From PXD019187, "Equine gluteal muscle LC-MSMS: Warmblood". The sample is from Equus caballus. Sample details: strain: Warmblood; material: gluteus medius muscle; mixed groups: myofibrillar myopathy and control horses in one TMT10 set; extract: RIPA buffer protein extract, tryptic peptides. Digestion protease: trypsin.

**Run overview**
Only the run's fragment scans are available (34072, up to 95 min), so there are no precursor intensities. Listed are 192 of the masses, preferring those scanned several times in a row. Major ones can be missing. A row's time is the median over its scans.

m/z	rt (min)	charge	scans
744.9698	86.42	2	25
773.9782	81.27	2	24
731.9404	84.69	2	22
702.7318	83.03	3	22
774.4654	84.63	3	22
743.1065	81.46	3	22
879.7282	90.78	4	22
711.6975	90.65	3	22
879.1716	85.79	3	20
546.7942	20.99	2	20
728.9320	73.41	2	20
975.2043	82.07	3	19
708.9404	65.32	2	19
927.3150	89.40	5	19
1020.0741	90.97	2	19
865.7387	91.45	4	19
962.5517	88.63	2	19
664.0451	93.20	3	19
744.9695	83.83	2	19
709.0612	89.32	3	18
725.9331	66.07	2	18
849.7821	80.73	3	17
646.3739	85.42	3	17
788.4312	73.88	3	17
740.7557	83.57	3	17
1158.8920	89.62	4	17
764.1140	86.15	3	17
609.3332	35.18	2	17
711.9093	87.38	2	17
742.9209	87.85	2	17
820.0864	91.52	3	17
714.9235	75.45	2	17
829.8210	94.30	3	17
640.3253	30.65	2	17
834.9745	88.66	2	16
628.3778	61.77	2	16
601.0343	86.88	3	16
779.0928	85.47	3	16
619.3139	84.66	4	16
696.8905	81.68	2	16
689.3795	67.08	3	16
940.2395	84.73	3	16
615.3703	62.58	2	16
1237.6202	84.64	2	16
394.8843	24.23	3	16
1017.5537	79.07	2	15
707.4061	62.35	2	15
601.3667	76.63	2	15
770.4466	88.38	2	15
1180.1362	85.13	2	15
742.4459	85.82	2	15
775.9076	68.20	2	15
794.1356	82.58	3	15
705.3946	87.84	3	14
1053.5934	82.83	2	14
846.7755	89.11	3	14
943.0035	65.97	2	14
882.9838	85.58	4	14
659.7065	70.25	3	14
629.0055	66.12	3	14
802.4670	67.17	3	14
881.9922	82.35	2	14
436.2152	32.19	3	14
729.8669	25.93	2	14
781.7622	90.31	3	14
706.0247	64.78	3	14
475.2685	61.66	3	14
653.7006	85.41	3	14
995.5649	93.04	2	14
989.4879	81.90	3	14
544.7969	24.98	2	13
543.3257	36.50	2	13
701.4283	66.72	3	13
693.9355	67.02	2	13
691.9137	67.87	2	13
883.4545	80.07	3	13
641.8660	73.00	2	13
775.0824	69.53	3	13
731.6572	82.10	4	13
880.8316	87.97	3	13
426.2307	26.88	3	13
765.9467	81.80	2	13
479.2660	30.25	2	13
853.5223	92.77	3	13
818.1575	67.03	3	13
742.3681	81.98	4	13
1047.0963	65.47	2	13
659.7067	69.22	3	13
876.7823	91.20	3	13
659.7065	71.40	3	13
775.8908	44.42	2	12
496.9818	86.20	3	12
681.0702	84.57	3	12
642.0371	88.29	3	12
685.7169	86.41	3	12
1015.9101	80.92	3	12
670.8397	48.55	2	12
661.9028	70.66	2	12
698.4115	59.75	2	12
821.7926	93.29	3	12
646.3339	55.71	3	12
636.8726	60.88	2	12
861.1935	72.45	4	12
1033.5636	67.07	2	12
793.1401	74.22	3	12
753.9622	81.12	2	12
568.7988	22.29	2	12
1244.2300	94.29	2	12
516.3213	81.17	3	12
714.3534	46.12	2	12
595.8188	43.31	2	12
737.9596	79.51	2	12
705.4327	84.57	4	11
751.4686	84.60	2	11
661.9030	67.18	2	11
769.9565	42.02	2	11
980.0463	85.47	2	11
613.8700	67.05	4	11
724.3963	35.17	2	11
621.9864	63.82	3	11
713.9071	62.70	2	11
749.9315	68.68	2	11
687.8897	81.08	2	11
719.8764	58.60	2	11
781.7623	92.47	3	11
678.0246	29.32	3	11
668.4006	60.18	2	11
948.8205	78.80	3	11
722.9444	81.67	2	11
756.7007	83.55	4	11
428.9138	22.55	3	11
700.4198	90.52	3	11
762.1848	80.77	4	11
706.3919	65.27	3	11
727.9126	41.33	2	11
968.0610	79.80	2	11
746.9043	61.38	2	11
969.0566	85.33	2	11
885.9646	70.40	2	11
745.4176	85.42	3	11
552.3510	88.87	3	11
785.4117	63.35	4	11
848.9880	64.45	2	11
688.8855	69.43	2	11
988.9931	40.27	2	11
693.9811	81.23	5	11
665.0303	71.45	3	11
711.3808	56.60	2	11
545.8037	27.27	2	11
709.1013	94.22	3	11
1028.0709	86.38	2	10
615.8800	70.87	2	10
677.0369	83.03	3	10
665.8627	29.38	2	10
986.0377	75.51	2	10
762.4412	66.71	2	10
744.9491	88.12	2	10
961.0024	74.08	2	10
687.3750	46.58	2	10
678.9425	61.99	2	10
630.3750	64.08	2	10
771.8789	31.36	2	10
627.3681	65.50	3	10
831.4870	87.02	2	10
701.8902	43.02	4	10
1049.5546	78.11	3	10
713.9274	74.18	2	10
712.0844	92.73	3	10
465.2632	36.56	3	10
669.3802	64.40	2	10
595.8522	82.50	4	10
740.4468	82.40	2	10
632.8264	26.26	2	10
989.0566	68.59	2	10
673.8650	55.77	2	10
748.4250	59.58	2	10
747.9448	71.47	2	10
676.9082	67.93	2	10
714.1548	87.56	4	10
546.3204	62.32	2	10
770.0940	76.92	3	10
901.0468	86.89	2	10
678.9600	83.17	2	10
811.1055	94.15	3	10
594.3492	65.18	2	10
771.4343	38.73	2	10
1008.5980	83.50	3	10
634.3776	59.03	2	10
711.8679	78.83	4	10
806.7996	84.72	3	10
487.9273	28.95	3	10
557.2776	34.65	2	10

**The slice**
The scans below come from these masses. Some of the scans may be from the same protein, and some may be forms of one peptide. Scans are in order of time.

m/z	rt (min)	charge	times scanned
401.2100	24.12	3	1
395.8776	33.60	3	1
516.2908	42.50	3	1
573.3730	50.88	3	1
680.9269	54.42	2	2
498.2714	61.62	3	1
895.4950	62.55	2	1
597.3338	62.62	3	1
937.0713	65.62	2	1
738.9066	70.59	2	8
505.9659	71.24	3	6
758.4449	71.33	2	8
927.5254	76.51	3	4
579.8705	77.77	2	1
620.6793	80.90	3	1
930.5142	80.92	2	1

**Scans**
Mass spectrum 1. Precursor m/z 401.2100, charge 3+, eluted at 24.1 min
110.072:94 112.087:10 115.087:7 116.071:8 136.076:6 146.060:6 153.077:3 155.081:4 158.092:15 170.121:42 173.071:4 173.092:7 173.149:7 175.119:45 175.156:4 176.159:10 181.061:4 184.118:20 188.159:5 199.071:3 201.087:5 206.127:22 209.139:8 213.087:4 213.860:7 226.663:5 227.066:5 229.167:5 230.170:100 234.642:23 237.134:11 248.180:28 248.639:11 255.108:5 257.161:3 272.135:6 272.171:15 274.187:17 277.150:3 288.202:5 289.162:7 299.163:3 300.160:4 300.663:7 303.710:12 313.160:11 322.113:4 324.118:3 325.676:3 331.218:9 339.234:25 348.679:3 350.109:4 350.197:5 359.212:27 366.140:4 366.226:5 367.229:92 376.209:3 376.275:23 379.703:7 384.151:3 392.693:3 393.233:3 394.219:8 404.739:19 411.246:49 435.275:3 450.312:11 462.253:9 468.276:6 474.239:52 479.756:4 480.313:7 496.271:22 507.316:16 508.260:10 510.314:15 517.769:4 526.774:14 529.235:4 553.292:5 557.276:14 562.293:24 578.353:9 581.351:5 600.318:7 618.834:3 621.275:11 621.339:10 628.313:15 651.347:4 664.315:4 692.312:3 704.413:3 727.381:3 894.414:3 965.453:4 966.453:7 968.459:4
Best candidate: [+229.1629]-EDM[+15.9949]AVHVR
Match probability: 0.99
Other possibilities: none close
From: E3 ubiquitin-protein ligase HUWE1 (HUWE1, A0A3Q2HWQ7)
Fragment annotation:
  110.072 imm H
  112.087 imm R-NH3
  158.092 y1-NH3
  175.119 y1
  206.127 y3^2+
  230.170 tag ion
  257.161 y2-NH3
  274.187 y2
  331.218 a1
  359.212 b1
  393.233 y3-H2O
  394.219 y3-NH3
  411.246 y3
  474.239 b2
  510.314 y4
  557.276 b3-CH4SO
  581.351 y5
  621.275 b3
  628.313 b4-CH4SO
  664.315 a4
  692.312 b4
  727.381 b5-CH4SO

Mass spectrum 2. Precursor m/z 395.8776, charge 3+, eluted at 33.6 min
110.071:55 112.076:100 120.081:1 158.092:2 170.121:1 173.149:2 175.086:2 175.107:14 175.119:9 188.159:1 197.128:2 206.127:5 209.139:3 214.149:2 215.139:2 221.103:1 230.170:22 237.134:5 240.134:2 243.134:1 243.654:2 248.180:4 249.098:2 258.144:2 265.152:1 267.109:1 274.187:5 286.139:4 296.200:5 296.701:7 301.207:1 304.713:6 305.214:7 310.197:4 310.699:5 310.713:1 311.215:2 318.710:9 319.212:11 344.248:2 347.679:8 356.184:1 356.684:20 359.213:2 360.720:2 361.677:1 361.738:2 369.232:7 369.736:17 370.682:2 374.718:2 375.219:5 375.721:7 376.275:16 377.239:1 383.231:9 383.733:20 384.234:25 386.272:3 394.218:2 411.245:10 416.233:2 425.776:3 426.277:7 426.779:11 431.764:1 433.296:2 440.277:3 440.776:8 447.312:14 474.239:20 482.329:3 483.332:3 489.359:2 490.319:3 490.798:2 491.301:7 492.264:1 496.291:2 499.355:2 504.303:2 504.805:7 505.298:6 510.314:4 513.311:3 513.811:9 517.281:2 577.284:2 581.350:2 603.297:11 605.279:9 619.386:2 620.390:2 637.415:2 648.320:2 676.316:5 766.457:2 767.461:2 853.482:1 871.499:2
Against scan 1, the neutral mass is about 16.00 Da lighter. The peaks in common include that scan's b1, b2, y1, y2, y3, y3^2+, y4 and y5. Shifted by that mass: that scan's b3 to 605.279, b4 to 676.316.
Best candidate: [+229.1629]-EDMAVHVR
Match probability: 0.99
Other possibilities: none close
From: E3 ubiquitin-protein ligase HUWE1 (HUWE1, A0A3Q2HWQ7)
Fragment annotation:
  110.071 imm H
  158.092 y1-NH3
  175.119 y1
  206.127 y3^2+
  230.170 tag ion
  274.187 y2
  359.213 b1
  394.218 y3-NH3
  411.245 y3
  474.239 b2
  510.314 y4
  577.284 a3
  581.350 y5
  605.279 b3
  648.320 a4
  676.316 b4

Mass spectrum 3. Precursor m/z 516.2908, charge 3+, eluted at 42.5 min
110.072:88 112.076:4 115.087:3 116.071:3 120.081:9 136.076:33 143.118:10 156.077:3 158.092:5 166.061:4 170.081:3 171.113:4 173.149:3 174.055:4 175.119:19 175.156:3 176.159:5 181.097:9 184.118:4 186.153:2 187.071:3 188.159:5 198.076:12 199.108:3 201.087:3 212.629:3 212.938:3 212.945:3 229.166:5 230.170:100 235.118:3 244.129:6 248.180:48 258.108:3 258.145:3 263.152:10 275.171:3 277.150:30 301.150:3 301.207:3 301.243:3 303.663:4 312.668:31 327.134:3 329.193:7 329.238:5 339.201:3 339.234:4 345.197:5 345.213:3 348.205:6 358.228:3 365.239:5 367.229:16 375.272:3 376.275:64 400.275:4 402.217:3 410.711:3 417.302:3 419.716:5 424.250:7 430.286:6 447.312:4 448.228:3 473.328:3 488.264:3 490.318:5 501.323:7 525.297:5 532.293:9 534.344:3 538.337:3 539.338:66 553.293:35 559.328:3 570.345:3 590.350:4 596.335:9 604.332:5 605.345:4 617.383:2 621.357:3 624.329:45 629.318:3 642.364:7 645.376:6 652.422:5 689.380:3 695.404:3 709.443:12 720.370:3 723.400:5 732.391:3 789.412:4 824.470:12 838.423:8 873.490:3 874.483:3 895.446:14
Best candidate: [+229.1629]-HGEAVDGLYK[+229.1629]
Match probability: 0.99
Other possibilities: none close
From: Dihydroorotate dehydrogenase (quinone), mitochondrial (DHODH, A0A3Q2GS04)
Fragment annotation:
  110.072 imm H
  136.076 imm Y
  143.118 int. AV-CO
  171.113 int. AV
  184.118 b1^2+
  187.071 int. GE
  201.087 int. EA
  212.629 b2^2+
  230.170 tag ion
  258.108 int. GEA
  277.150 b3^2+
  303.663 b4-H2O^2+
  312.668 b4^2+
  339.234 a1
  367.229 b1
  376.275 y1
  410.711 b6-H2O^2+
  419.716 b6^2+
  424.250 b2
  448.228 b7^2+
  525.297 a3
  539.338 y2
  553.293 b3
  596.335 a4
  624.329 b4
  652.422 y3
  695.404 a5
  709.443 y4
  723.400 b5
  824.470 y5
  838.423 b6
  895.446 b7

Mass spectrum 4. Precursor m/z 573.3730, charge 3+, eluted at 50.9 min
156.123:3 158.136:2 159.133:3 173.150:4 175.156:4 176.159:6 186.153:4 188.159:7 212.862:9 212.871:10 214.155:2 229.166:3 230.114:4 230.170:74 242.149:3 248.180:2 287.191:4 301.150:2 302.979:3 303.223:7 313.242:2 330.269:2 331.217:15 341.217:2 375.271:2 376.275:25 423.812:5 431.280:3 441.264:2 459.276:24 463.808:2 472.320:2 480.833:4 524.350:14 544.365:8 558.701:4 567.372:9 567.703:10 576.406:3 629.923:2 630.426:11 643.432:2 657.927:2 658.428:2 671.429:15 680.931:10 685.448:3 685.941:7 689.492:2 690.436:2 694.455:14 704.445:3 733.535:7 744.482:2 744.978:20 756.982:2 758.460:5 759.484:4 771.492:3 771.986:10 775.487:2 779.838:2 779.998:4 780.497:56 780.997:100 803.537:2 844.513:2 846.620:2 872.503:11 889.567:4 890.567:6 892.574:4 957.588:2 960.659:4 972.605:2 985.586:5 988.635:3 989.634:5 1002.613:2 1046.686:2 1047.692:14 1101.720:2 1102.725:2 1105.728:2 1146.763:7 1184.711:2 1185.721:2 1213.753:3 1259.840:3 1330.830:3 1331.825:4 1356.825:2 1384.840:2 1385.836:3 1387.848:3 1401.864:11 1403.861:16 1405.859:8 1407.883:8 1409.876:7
Best candidate: [+229.1629]-TQLVSNLK[+229.1629]K[+229.1629]
Match probability: 0.99
Other possibilities: none close
From: Aspartate aminotransferase, mitochondrial (GOT2, P08907)
Fragment annotation:
  230.170 tag ion
  301.150 int. VSN
  303.223 a1
  331.217 b1
  341.217 int. QLV
  376.275 y1
  423.812 y3^2+
  431.280 a2
  441.264 b2-H2O
  459.276 b2
  472.320 y4-NH3^2+
  480.833 y4^2+
  524.350 y5^2+
  544.365 a3
  567.372 parent-H2O^3+
  567.703 parent-NH3^3+
  630.426 y7^2+
  643.432 a4
  671.429 b4
  685.448 y8-H2O^2+
  685.941 y8-NH3^2+
  694.455 y8^2+
  733.535 y2
  758.460 b5
  844.513 a6
  846.620 y3
  872.503 b6
  957.588 a7
  960.659 y4
  985.586 b7
  1047.692 y5
  1146.763 y6
  1259.840 y7

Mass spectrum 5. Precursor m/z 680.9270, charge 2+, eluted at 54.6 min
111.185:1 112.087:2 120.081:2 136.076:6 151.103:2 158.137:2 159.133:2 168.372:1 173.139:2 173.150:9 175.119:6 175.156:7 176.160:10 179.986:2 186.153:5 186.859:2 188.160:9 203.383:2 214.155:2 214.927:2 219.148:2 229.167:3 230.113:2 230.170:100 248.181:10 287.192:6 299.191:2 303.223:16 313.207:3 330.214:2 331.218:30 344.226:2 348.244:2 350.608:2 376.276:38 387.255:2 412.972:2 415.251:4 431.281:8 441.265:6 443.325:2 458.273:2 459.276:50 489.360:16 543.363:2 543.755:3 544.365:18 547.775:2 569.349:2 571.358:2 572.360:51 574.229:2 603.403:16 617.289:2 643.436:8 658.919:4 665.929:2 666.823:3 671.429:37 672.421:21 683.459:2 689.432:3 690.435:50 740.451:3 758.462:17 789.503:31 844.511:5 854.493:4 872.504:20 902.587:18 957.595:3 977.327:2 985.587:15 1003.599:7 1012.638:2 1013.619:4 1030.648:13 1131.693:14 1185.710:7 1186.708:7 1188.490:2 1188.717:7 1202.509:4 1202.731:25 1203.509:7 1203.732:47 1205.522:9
Against scan 4, this peptide measures about 357.26 Da lighter. Shared peaks include that scan's b1, b2, b4, b5, b6, b7 and y1. Shifted by that mass: that scan's y3 to 489.360 (y2 here), y4 to 603.403 (y3 here), y5 to 690.435 (y4 here), y6 to 789.503 (y5 here), y7 to 902.587 (y6 here).
Best candidate: [+229.1629]-TQLVSNLK[+229.1629]
Match probability: 0.99
Other possibilities: none close
From: Aspartate aminotransferase, mitochondrial (GOT2, P08907)
Fragment annotation:
  230.170 tag ion
  303.223 a1
  331.218 b1
  376.276 y1
  431.281 a2
  441.265 b2-H2O
  459.276 b2
  489.360 y2
  544.365 a3
  572.360 b3
  603.403 y3
  643.436 a4
  671.429 b4
  672.421 parent-NH3^2+
  690.435 y4
  740.451 b5-H2O
  758.462 b5
  789.503 y5
  844.511 a6
  854.493 b6-H2O
  872.504 b6
  902.587 y6
  957.595 a7
  985.587 b7
  1012.638 y7-H2O
  1013.619 y7-NH3
  1030.648 y7

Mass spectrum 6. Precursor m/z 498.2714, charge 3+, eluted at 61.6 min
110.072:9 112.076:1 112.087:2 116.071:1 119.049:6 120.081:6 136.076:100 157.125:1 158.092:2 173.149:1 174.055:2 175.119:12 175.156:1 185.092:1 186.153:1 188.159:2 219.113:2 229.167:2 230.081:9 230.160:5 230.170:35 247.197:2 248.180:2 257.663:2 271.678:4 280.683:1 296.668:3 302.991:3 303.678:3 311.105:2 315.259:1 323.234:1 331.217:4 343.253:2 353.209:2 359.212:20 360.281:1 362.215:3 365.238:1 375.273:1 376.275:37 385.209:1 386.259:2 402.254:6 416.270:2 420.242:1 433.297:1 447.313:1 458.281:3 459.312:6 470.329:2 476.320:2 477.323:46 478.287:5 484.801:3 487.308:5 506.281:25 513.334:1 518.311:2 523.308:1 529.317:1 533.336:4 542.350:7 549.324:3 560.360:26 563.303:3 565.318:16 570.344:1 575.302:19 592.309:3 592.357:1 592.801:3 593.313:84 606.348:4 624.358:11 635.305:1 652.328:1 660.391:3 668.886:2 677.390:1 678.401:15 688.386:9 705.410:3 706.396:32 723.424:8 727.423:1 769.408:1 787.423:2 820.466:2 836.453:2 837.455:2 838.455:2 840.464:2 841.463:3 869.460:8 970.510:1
Best candidate: [+229.1629]-EFSIYM[+15.9949]TK[+229.1629]
Match probability: 0.99
Other possibilities: none close
From: Aspartate aminotransferase, mitochondrial (GOT2, P08907)
Fragment annotation:
  120.081 imm F
  136.076 imm Y
  230.160 y2-H2O^2+
  230.170 tag ion
  303.678 y3-H2O^2+
  311.105 int. YM[+15.9949]
  331.217 a1
  359.212 b1
  376.275 y1
  385.209 y4-H2O^2+
  459.312 y2-H2O
  477.323 y2
  478.287 a2
  506.281 b2
  560.360 y3-CH4SO
  565.318 a3
  575.302 b3-H2O
  593.313 b3
  606.348 y3-H2O
  624.358 y3
  678.401 a4
  688.386 b4-H2O
  706.396 b4
  723.424 y4-CH4SO
  769.408 y4-H2O
  787.423 y4
  841.463 a5
  869.460 b5
  970.510 y6-NH3

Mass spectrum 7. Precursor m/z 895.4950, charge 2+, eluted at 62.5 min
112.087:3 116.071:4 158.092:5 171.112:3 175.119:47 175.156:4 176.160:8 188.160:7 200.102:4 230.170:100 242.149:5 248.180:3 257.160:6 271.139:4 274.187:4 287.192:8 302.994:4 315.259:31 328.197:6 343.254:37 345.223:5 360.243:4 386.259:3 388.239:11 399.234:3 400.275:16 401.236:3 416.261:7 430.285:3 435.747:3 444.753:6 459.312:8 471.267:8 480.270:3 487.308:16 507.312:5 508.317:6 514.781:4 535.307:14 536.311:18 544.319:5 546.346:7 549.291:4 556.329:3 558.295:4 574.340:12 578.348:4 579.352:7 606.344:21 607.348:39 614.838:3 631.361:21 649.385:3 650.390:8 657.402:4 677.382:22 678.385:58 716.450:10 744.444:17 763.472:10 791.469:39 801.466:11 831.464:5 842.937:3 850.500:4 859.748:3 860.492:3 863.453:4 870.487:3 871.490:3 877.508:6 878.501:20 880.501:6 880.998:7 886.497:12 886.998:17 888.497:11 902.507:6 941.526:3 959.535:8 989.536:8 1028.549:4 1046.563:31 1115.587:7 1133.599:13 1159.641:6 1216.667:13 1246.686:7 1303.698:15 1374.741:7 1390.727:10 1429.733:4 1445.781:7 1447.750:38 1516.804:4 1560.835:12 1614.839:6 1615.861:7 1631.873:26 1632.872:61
Best candidate: [+229.1629]-LGSSGLGSASSIQAAVR
Match probability: 0.99
Other possibilities: none close
From: E3 ubiquitin-protein ligase HUWE1 (HUWE1, A0A3Q2HWQ7)
Fragment annotation:
  112.087 imm R-NH3
  158.092 y1-NH3
  171.112 int. GL
  175.119 y1
  200.102 int. QA
  230.170 tag ion
  242.149 int. IQ
  257.160 y2-NH3
  271.139 int. QAA
  274.187 y2
  315.259 a1
  328.197 y3-NH3
  343.254 b1
  345.223 y3
  399.234 y4-NH3
  400.275 b2
  416.261 y4
  459.312 a3
  487.308 b3
  514.781 y11-H2O^2+
  544.319 y5
  546.346 a4
  556.329 b4-H2O
  574.340 b4
  631.361 b5
  657.402 y6
  716.450 a6
  744.444 b6
  801.466 b7
  831.464 y8
  870.487 b8-H2O
  871.490 b8-H2O 13C
  886.497 parent-H2O^2+
  886.998 parent-H2O^2+ 13C
  888.497 b8
  902.507 y9
  941.526 b9-H2O
  959.535 b9
  989.536 y10
  1028.549 b10-H2O
  1046.563 b10
  1115.587 b11-H2O
  1133.599 b11
  1159.641 y12
  1216.667 y13
  1246.686 b12
  1303.698 y14
  1374.741 b13
  1390.727 y15
  1429.733 y16-H2O
  1445.781 b14
  1447.750 y16
  1516.804 b15

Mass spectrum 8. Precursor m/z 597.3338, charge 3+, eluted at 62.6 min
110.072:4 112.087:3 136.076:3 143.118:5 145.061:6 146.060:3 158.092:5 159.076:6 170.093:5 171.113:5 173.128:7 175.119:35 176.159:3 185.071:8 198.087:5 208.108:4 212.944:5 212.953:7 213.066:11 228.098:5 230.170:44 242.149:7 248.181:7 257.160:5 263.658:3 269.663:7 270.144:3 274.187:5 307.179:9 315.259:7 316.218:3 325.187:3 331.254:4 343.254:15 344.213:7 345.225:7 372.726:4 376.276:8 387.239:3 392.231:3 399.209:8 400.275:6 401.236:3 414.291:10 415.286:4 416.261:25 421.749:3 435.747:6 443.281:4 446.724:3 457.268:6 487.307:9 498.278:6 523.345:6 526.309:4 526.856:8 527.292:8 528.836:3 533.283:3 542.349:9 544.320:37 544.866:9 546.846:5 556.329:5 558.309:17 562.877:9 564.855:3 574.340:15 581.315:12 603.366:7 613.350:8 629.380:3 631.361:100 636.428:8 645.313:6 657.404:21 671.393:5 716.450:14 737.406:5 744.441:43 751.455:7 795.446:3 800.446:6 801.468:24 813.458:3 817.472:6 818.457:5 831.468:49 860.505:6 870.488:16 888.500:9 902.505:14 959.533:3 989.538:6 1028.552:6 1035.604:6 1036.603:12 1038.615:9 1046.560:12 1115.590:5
The same neutral mass as scan 7, at another charge and at about the same time. The peaks in common include that scan's y2, y3, y4, y5, y6, y8, y9 and y10.
Best candidate: [+229.1629]-LGSSGLGSASSIQAAVR
Match probability: 0.99
Other possibilities: none close
From: E3 ubiquitin-protein ligase HUWE1 (HUWE1, A0A3Q2HWQ7)
Fragment annotation:
  112.087 imm R-NH3
  143.118 int. GL-CO
  145.061 int. GS
  158.092 y1-NH3
  159.076 int. SA
  171.113 int. GL
  175.119 y1
  230.170 tag ion
  242.149 int. IQ
  257.160 y2-NH3
  274.187 y2
  315.259 a1
  343.254 b1
  345.225 y3
  372.726 y7^2+
  400.275 b2
  416.261 y4
  487.307 b3
  527.292 y5-NH3
  544.320 y5
  556.329 b4-H2O
  574.340 b4
  603.366 a5
  613.350 b5-H2O
  631.361 b5
  657.404 y6
  716.450 a6
  744.441 b6
  801.468 b7
  813.458 y8-H2O
  831.468 y8
  860.505 a8
  870.488 b8-H2O
  888.500 b8
  902.505 y9
  959.533 b9
  989.538 y10
  1028.552 b10-H2O
  1046.560 b10
  1115.590 b11-H2O

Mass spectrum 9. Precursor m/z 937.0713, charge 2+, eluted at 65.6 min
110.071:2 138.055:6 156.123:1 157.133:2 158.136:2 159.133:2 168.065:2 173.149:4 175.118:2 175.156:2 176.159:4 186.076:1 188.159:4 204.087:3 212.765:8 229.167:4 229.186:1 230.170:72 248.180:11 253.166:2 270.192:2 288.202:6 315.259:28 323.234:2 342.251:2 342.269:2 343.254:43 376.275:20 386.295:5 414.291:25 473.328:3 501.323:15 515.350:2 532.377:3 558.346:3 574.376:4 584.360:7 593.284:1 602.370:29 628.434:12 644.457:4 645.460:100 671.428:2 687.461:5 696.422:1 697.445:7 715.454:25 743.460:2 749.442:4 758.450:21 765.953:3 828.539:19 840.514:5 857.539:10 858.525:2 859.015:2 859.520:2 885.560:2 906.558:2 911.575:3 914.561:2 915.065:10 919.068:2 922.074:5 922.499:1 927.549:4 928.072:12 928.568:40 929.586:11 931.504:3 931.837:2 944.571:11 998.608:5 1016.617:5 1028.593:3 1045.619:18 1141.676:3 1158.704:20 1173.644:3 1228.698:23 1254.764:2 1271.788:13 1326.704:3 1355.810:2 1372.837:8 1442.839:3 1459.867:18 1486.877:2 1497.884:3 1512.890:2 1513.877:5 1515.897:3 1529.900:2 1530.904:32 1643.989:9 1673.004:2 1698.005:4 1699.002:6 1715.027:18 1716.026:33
Best candidate: [+229.1629]-IASTILTSPDLRK[+229.1629]
Match probability: 0.99
Other possibilities: none close
From: Aspartate aminotransferase, mitochondrial (GOT2, P08907)
Fragment annotation:
  230.170 tag ion
  270.192 int. LR
  315.259 a1
  343.254 b1
  376.275 y1
  386.295 a2
  414.291 b2
  473.328 a3
  501.323 b3
  515.350 y2-NH3
  532.377 y2
  574.376 a4
  584.360 b4-H2O
  602.370 b4
  628.434 y3-NH3
  645.460 y3
  687.461 a5
  697.445 b5-H2O
  715.454 b5
  743.460 y4-NH3
  749.442 b12^2+
  765.953 y12^2+
  828.539 b6
  840.514 y5-NH3
  857.539 y5
  911.575 b7-H2O
  927.549 y6-NH3
  928.072 parent-H2O^2+
  928.568 parent-NH3^2+
  929.586 b7
  944.571 y6
  998.608 b8-H2O
  1016.617 b8
  1028.593 y7-NH3
  1045.619 y7
  1141.676 y8-NH3
  1158.704 y8
  1228.698 b10
  1254.764 y9-NH3
  1271.788 y9
  1355.810 y10-NH3
  1372.837 y10
  1442.839 y11-NH3
  1459.867 y11
  1497.884 b12
  1512.890 y12-H2O
  1513.877 y12-NH3
  1530.904 y12

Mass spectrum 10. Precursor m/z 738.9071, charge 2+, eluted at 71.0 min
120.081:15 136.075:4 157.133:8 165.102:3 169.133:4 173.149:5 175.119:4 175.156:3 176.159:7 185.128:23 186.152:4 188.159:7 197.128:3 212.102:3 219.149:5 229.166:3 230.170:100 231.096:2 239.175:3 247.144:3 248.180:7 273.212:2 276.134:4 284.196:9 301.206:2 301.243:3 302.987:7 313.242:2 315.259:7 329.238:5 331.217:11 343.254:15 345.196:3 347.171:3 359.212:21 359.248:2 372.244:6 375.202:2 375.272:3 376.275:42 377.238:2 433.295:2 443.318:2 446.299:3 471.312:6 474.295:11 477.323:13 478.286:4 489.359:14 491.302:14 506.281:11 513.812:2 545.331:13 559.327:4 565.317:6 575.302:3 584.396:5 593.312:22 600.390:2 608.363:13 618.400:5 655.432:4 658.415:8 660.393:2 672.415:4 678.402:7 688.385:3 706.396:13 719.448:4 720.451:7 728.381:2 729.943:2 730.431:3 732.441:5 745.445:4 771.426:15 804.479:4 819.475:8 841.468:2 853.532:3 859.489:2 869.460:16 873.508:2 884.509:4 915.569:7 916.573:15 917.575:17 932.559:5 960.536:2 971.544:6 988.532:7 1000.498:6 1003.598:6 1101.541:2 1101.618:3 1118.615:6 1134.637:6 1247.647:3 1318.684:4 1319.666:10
Relative to scan 6, the neutral mass is about 15.99 Da lighter. Shared peaks include that scan's b1, b2, b3, b4, b5, y1 and y2. Shifted by that mass: scan 6's y3 to 608.363, y4 to 771.426.
Best candidate: [+229.1629]-EFSIYMTK[+229.1629]
Match probability: 0.99
Other possibilities: none close
From: Aspartate aminotransferase, mitochondrial (GOT2, P08907)
Fragment annotation:
  120.081 imm F
  136.075 imm Y
  230.170 tag ion
  331.217 a1
  359.212 b1
  359.248 y1-NH3
  376.275 y1
  477.323 y2
  478.286 a2
  506.281 b2
  565.317 a3
  575.302 b3-H2O
  593.312 b3
  608.363 y3
  678.402 a4
  688.385 b4-H2O
  706.396 b4
  771.426 y4
  841.468 a5
  869.460 b5
  884.509 y5
  971.544 y6
  1000.498 b6
  1101.541 b7
  1118.615 y7
Probable second peptide in the scan: [+229.1629]-LMALSNEIK[+229.1629] (2+), giving b2 474.295, y2 489.359, b3 545.331, y3 618.400, b4 658.415, y4 732.441, b5 745.445, y5 819.475, b6 859.489, y6 932.559, b7 988.532, y7 1003.598, b8 1101.618, y8 1134.637

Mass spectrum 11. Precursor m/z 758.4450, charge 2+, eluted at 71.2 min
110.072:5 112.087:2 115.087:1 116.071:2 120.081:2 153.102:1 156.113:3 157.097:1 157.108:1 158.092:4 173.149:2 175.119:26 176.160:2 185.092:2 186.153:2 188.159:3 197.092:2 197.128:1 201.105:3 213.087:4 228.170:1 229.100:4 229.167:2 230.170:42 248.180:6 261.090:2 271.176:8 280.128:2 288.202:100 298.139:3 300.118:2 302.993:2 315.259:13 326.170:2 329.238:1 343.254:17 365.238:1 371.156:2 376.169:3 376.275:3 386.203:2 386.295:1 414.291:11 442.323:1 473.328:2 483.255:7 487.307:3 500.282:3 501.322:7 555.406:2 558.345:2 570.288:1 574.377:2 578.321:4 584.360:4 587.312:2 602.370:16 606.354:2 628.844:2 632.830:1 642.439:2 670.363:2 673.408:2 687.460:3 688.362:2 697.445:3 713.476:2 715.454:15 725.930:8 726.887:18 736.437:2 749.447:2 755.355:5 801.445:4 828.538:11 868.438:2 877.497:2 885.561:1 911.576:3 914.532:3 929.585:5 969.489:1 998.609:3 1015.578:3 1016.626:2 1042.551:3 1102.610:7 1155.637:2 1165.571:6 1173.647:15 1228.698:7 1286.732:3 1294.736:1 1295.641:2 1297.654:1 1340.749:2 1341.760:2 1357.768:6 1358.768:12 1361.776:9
Relative to scan 9, the neutral mass is about 357.25 Da lighter. The peaks in common include scan 9's b2, b3, b4, b5, b6, b7, b8 and b10. Shifted by that mass: scan 9's y2 to 175.119 (y1 here), y3 to 288.202 (y2 here), y5 to 500.282 (y4 here), y6 to 587.312 (y5 here), y7 to 688.362 (y6 here).
Best candidate: [+229.1629]-IASTILTSPDLR
Match probability: 0.99
Other possibilities: none close
From: Aspartate aminotransferase, mitochondrial (GOT2, P08907)
Fragment annotation:
  112.087 imm R-NH3
  157.097 int. SP-CO
  157.108 y1-H2O
  158.092 y1-NH3
  175.119 y1
  185.092 int. SP
  213.087 int. PD
  230.170 tag ion
  271.176 y2-NH3
  288.202 y2
  300.118 int. SPD
  315.259 a1
  326.170 int. PDL
  343.254 b1
  386.203 y3-NH3
  386.295 a2
  414.291 b2
  473.328 a3
  483.255 y4-NH3
  500.282 y4
  501.322 b3
  570.288 y5-NH3
  574.377 a4
  578.321 y11-H2O^2+
  584.360 b4-H2O
  587.312 y5
  602.370 b4
  687.460 a5
  688.362 y6
  697.445 b5-H2O
  715.454 b5
  749.447 parent-H2O^2+
  801.445 y7
  828.538 b6
  911.576 b7-H2O
  914.532 y8
  929.585 b7
  998.609 b8-H2O
  1015.578 y9
  1016.626 b8
  1102.610 y10
  1155.637 y11-H2O
  1173.647 y11
  1228.698 b10

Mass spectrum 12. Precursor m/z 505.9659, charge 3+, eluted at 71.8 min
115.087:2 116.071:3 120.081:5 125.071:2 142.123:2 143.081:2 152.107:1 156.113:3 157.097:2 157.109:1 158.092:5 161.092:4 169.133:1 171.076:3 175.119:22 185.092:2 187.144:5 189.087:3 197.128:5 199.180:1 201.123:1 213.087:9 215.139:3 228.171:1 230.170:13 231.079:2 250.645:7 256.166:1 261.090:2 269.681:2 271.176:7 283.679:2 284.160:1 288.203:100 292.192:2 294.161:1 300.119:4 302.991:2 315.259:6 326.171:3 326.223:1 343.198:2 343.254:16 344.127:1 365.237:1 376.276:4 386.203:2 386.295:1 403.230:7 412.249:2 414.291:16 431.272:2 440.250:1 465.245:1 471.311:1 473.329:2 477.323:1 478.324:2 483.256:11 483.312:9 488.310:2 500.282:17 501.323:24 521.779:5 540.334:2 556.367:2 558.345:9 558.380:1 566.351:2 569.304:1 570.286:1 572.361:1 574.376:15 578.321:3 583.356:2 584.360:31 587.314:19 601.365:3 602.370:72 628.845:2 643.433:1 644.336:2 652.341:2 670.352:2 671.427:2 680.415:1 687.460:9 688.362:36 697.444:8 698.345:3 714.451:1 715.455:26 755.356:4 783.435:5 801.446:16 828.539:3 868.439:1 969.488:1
Same neutral mass as scan 11, at another charge. Shared peaks include scan 11's b5, b6, y1, y2, y4, y5, y6 and y7.
Best candidate: [+229.1629]-IASTILTSPDLR
Match probability: 0.99
Other possibilities: none close
From: Aspartate aminotransferase, mitochondrial (GOT2, P08907)
Fragment annotation:
  157.097 int. SP-CO
  157.109 y1-H2O
  158.092 y1-NH3
  161.092 int. ST-CO
  171.076 int. ST-H2O
  175.119 y1
  185.092 int. SP
  187.144 int. TI-CO
  189.087 int. ST
  197.128 int. TI-H2O
  213.087 int. PD
  215.139 int. TI
  230.170 tag ion
  250.645 y4^2+
  271.176 y2-NH3
  288.203 y2
  294.161 y5^2+
  300.119 int. SPD
  315.259 a1
  326.171 int. PDL
  343.254 b1
  386.203 y3-NH3
  386.295 a2
  403.230 y3
  414.291 b2
  473.329 a3
  483.256 y4-NH3
  483.312 b3-H2O
  500.282 y4
  501.323 b3
  569.304 y5-H2O
  570.286 y5-NH3
  574.376 a4
  578.321 y11-H2O^2+
  584.360 b4-H2O
  587.314 y5
  602.370 b4
  670.352 y6-H2O
  687.460 a5
  688.362 y6
  697.444 b5-H2O
  715.455 b5
  783.435 y7-H2O
  801.446 y7
  828.539 b6

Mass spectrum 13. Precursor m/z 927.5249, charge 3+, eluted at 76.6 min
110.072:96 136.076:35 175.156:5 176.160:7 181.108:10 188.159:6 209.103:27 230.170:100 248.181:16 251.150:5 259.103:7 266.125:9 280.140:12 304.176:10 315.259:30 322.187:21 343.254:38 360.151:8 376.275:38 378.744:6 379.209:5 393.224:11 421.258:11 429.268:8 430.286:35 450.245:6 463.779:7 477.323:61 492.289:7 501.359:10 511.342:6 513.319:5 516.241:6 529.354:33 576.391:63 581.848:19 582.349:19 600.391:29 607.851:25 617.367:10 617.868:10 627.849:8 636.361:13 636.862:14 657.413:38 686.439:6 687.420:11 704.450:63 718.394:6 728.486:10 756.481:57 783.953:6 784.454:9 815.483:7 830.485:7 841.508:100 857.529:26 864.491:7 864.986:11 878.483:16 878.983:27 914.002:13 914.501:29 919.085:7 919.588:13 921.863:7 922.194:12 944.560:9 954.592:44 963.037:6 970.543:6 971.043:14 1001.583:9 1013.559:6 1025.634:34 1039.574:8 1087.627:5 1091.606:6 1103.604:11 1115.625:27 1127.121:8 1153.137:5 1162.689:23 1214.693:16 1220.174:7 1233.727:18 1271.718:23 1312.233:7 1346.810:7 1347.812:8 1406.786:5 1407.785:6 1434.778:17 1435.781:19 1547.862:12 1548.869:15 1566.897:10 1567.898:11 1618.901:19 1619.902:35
Best candidate: [+229.1629]-ISVAGVTSGNVGYLAHAIHQVTK[+229.1629]
Match probability: 0.99
Other possibilities: none close
From: Aspartate aminotransferase, mitochondrial (GOT2, P08907)
Fragment annotation:
  110.072 imm H
  136.076 imm Y
  181.108 int. AH-CO
  209.103 int. AH
  230.170 tag ion
  251.150 int. IH
  259.103 int. SGN
  266.125 int. HQ
  280.140 int. AHA
  315.259 a1
  322.187 int. LAH
  343.254 b1
  360.151 int. TSGN
  376.275 y1
  379.209 int. IHQ
  393.224 int. LAHA
  421.258 y5^2+
  430.286 b2
  450.245 int. AIHQ
  477.323 y2
  501.359 a3
  511.342 b3-H2O
  513.319 y7^2+
  529.354 b3
  576.391 y3
  581.848 y8^2+
  582.349 y8^2+ 13C
  600.391 b4
  617.367 y9^2+
  617.868 y9^2+ 13C
  657.413 b5
  686.439 y4-H2O
  687.420 y4-NH3
  704.450 y4
  728.486 a6
  756.481 b6
  783.953 y12^2+
  784.454 y12^2+ 13C
  841.508 y5
  857.529 b7
  878.483 b16^2+
  878.983 b16^2+ 13C
  914.002 b17^2+
  921.863 parent-NH3^3+
  922.194 parent-NH3^3+ 13C
  944.560 b8
  954.592 y6
  970.543 b18^2+
  971.043 b18^2+ 13C
  1001.583 b9
  1025.634 y7
  1087.627 a10
  1115.625 b10
  1162.689 y8
  1214.693 b11
  1233.727 y9
  1271.718 b12
  1346.810 y10
  1347.812 y10 13C
  1406.786 a13
  1407.785 a13 13C
  1434.778 b13
  1435.781 b13 13C
  1547.862 b14
  1548.869 b14 13C
  1566.897 y12
  1567.898 y12 13C
  1618.901 b15
  1619.902 b15 13C

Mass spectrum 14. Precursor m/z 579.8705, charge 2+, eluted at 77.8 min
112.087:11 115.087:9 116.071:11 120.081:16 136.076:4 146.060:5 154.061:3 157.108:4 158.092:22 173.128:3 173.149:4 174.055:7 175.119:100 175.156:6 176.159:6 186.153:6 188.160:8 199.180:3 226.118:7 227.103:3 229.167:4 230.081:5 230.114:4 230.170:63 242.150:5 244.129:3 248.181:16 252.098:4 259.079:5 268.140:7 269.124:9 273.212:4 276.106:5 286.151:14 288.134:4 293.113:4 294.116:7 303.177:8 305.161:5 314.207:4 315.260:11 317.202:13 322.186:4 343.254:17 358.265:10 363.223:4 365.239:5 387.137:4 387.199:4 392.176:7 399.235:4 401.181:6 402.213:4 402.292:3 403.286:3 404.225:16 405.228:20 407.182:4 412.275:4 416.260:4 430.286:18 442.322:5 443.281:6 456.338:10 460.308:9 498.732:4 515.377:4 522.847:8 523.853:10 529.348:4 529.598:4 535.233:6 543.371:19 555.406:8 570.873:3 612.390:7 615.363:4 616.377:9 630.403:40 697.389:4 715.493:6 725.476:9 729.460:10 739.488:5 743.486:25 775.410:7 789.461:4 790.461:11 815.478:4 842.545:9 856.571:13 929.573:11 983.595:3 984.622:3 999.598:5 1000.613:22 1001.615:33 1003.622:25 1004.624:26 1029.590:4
Best candidate: [+229.1629]-SLLSILQR
Match probability: 0.99
Other possibilities: none close
From: E3 ubiquitin-protein ligase HUWE1 (HUWE1, A0A3Q2HWQ7)
Fragment annotation:
  112.087 imm R-NH3
  157.108 y1-H2O
  158.092 y1-NH3
  175.119 y1
  230.170 tag ion
  286.151 y2-NH3
  303.177 y2
  314.207 int. LLS
  317.202 b1
  365.239 y6^2+
  399.235 y3-NH3
  402.292 a2
  412.275 b2-H2O
  416.260 y3
  430.286 b2
  515.377 a3
  529.348 y4
  543.371 b3
  570.873 parent-H2O^2+
  612.390 b4-H2O
  616.377 y5
  630.403 b4
  715.493 a5
  725.476 b5-H2O
  729.460 y6
  743.486 b5
  842.545 y7
  856.571 b6
  984.622 b7

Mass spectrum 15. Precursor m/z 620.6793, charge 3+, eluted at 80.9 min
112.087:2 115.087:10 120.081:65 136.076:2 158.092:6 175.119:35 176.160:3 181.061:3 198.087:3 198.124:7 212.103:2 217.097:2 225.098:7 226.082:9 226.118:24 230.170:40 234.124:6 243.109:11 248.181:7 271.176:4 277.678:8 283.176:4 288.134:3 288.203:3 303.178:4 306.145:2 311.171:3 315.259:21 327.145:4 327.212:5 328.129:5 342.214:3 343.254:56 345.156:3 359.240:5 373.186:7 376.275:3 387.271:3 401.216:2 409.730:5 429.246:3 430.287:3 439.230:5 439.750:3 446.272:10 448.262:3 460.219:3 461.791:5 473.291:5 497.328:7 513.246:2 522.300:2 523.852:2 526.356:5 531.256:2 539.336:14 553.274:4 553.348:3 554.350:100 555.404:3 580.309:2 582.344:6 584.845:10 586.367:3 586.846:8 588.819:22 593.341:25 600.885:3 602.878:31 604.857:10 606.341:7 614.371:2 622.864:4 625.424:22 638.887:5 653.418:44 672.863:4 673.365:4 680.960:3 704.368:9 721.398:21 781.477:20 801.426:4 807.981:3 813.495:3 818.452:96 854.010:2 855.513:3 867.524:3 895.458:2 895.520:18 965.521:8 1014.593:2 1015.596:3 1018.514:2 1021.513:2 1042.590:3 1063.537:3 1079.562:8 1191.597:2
Best candidate: [+229.1629]-LPGGVQNFPQFSALR
Match probability: 0.99
Other possibilities: none close
From: E3 ubiquitin-protein ligase HUWE1 (HUWE1, A0A3Q2HWQ7)
Fragment annotation:
  112.087 imm R-NH3
  120.081 imm F
  158.092 y1-NH3
  175.119 y1
  198.124 int. PQ-CO
  212.103 int. PGG
  226.118 int. PQ
  230.170 tag ion
  243.109 int. QN
  271.176 y2-NH3
  288.134 int. FSA-H2O
  288.203 y2
  306.145 int. FSA
  311.171 int. PGGV
  315.259 a1
  342.214 y3-NH3
  343.254 b1
  359.240 y3
  373.186 int. FPQ
  401.216 y7-NH3^2+
  409.730 y7^2+
  429.246 y4-NH3
  439.230 int. PGGVQ
  446.272 y4
  460.219 int. PQFS
  497.328 b3
  526.356 a4
  531.256 int. PQFSA
  553.274 int. PGGVQN
  554.350 b4
  593.341 y5
  625.424 a5
  653.418 b5
  704.368 y6-NH3
  721.398 y6
  781.477 b6
  801.426 y7-NH3
  818.452 y7
  867.524 a7
  895.520 b7
  965.521 y8
  1014.593 a8
  1015.596 a8 13C
  1042.590 b8
  1079.562 y9

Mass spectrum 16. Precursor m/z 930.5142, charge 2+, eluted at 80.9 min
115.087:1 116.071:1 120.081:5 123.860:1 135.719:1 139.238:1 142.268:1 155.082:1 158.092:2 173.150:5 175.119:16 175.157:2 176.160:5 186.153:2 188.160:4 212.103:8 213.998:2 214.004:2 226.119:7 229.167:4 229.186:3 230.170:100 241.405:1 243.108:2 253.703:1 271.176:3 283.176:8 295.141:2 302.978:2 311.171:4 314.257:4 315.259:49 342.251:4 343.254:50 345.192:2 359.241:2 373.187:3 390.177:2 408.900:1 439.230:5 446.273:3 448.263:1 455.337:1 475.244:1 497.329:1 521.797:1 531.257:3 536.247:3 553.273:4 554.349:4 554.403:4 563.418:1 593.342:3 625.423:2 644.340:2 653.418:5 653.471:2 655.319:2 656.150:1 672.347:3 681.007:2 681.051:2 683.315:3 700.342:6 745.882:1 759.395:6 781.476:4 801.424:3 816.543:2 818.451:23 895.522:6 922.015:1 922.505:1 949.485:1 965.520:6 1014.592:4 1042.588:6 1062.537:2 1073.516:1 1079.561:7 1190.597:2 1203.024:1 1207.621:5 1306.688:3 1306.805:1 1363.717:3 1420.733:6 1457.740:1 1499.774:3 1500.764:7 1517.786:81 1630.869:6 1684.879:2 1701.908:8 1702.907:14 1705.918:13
Same neutral mass as scan 15, at another charge and at about the same time. The peaks in common include scan 15's b8, y1, y3, y4, y5, y7, y8 and y9.
Best candidate: [+229.1629]-LPGGVQNFPQFSALR
Match probability: 0.99
Other possibilities: none close
From: E3 ubiquitin-protein ligase HUWE1 (HUWE1, A0A3Q2HWQ7)
Fragment annotation:
  120.081 imm F
  155.082 int. PG
  158.092 y1-NH3
  175.119 y1
  212.103 int. PGG
  226.119 int. PQ
  230.170 tag ion
  243.108 int. QN
  271.176 y2-NH3
  311.171 int. PGGV
  315.259 a1
  343.254 b1
  359.241 y3
  373.187 int. FPQ
  390.177 int. QNF
  439.230 int. PGGVQ
  446.273 y4
  497.329 b3
  531.257 int. PQFSA
  553.273 int. PGGVQN
  554.349 b4
  593.342 y5
  625.423 a5
  644.340 int. PQFSAL
  653.418 b5
  759.395 y14^2+
  781.476 b6
  801.424 y7-NH3
  818.451 y7
  895.522 b7
  922.015 parent-NH3^2+
  965.520 y8
  1014.592 a8
  1042.588 b8
  1062.537 y9-NH3
  1079.561 y9
  1190.597 y10-NH3
  1207.621 y10
  1306.688 y11
  1363.717 y12
  1420.733 y13
  1499.774 y14-H2O
  1500.764 y14-NH3
  1517.786 y14

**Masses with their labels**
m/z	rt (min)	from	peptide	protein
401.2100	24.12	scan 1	[+229.1629]-EDM[+15.9949]AVHVR	HUWE1
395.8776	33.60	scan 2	[+229.1629]-EDMAVHVR	HUWE1
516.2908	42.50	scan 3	[+229.1629]-HGEAVDGLYK[+229.1629]	DHODH
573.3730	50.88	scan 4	[+229.1629]-TQLVSNLK[+229.1629]K[+229.1629]	GOT2
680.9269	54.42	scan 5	[+229.1629]-TQLVSNLK[+229.1629]	GOT2
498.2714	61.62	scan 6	[+229.1629]-EFSIYM[+15.9949]TK[+229.1629]	GOT2
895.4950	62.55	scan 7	[+229.1629]-LGSSGLGSASSIQAAVR	HUWE1
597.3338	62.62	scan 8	[+229.1629]-LGSSGLGSASSIQAAVR	HUWE1
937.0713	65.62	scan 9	[+229.1629]-IASTILTSPDLRK[+229.1629]	GOT2
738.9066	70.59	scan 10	[+229.1629]-EFSIYMTK[+229.1629]	GOT2
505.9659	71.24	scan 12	[+229.1629]-IASTILTSPDLR	GOT2
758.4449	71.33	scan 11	[+229.1629]-IASTILTSPDLR	GOT2
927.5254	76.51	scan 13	[+229.1629]-ISVAGVTSGNVGYLAHAIHQVTK[+229.1629]	GOT2
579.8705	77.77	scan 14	[+229.1629]-SLLSILQR	HUWE1
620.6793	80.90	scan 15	[+229.1629]-LPGGVQNFPQFSALR	HUWE1
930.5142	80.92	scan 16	[+229.1629]-LPGGVQNFPQFSALR	HUWE1

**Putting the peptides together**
- Scans 1, 2, 7, 8, 14, 15 and 16: 4 peptides of E3 ubiquitin-protein ligase HUWE1 (HUWE1, A0A3Q2HWQ7). These scans cover residues 1268-1282, 3279-3286, 3805-3821 and 4070-4077 of its 4429 residues.
- Scans 4, 5, 6, 9, 10, 11, 12 and 13: 6 peptides of Aspartate aminotransferase, mitochondrial (GOT2, P08907). These scans cover residues 297-309, 327-335, 368-375 and 379-401 of its 401 residues.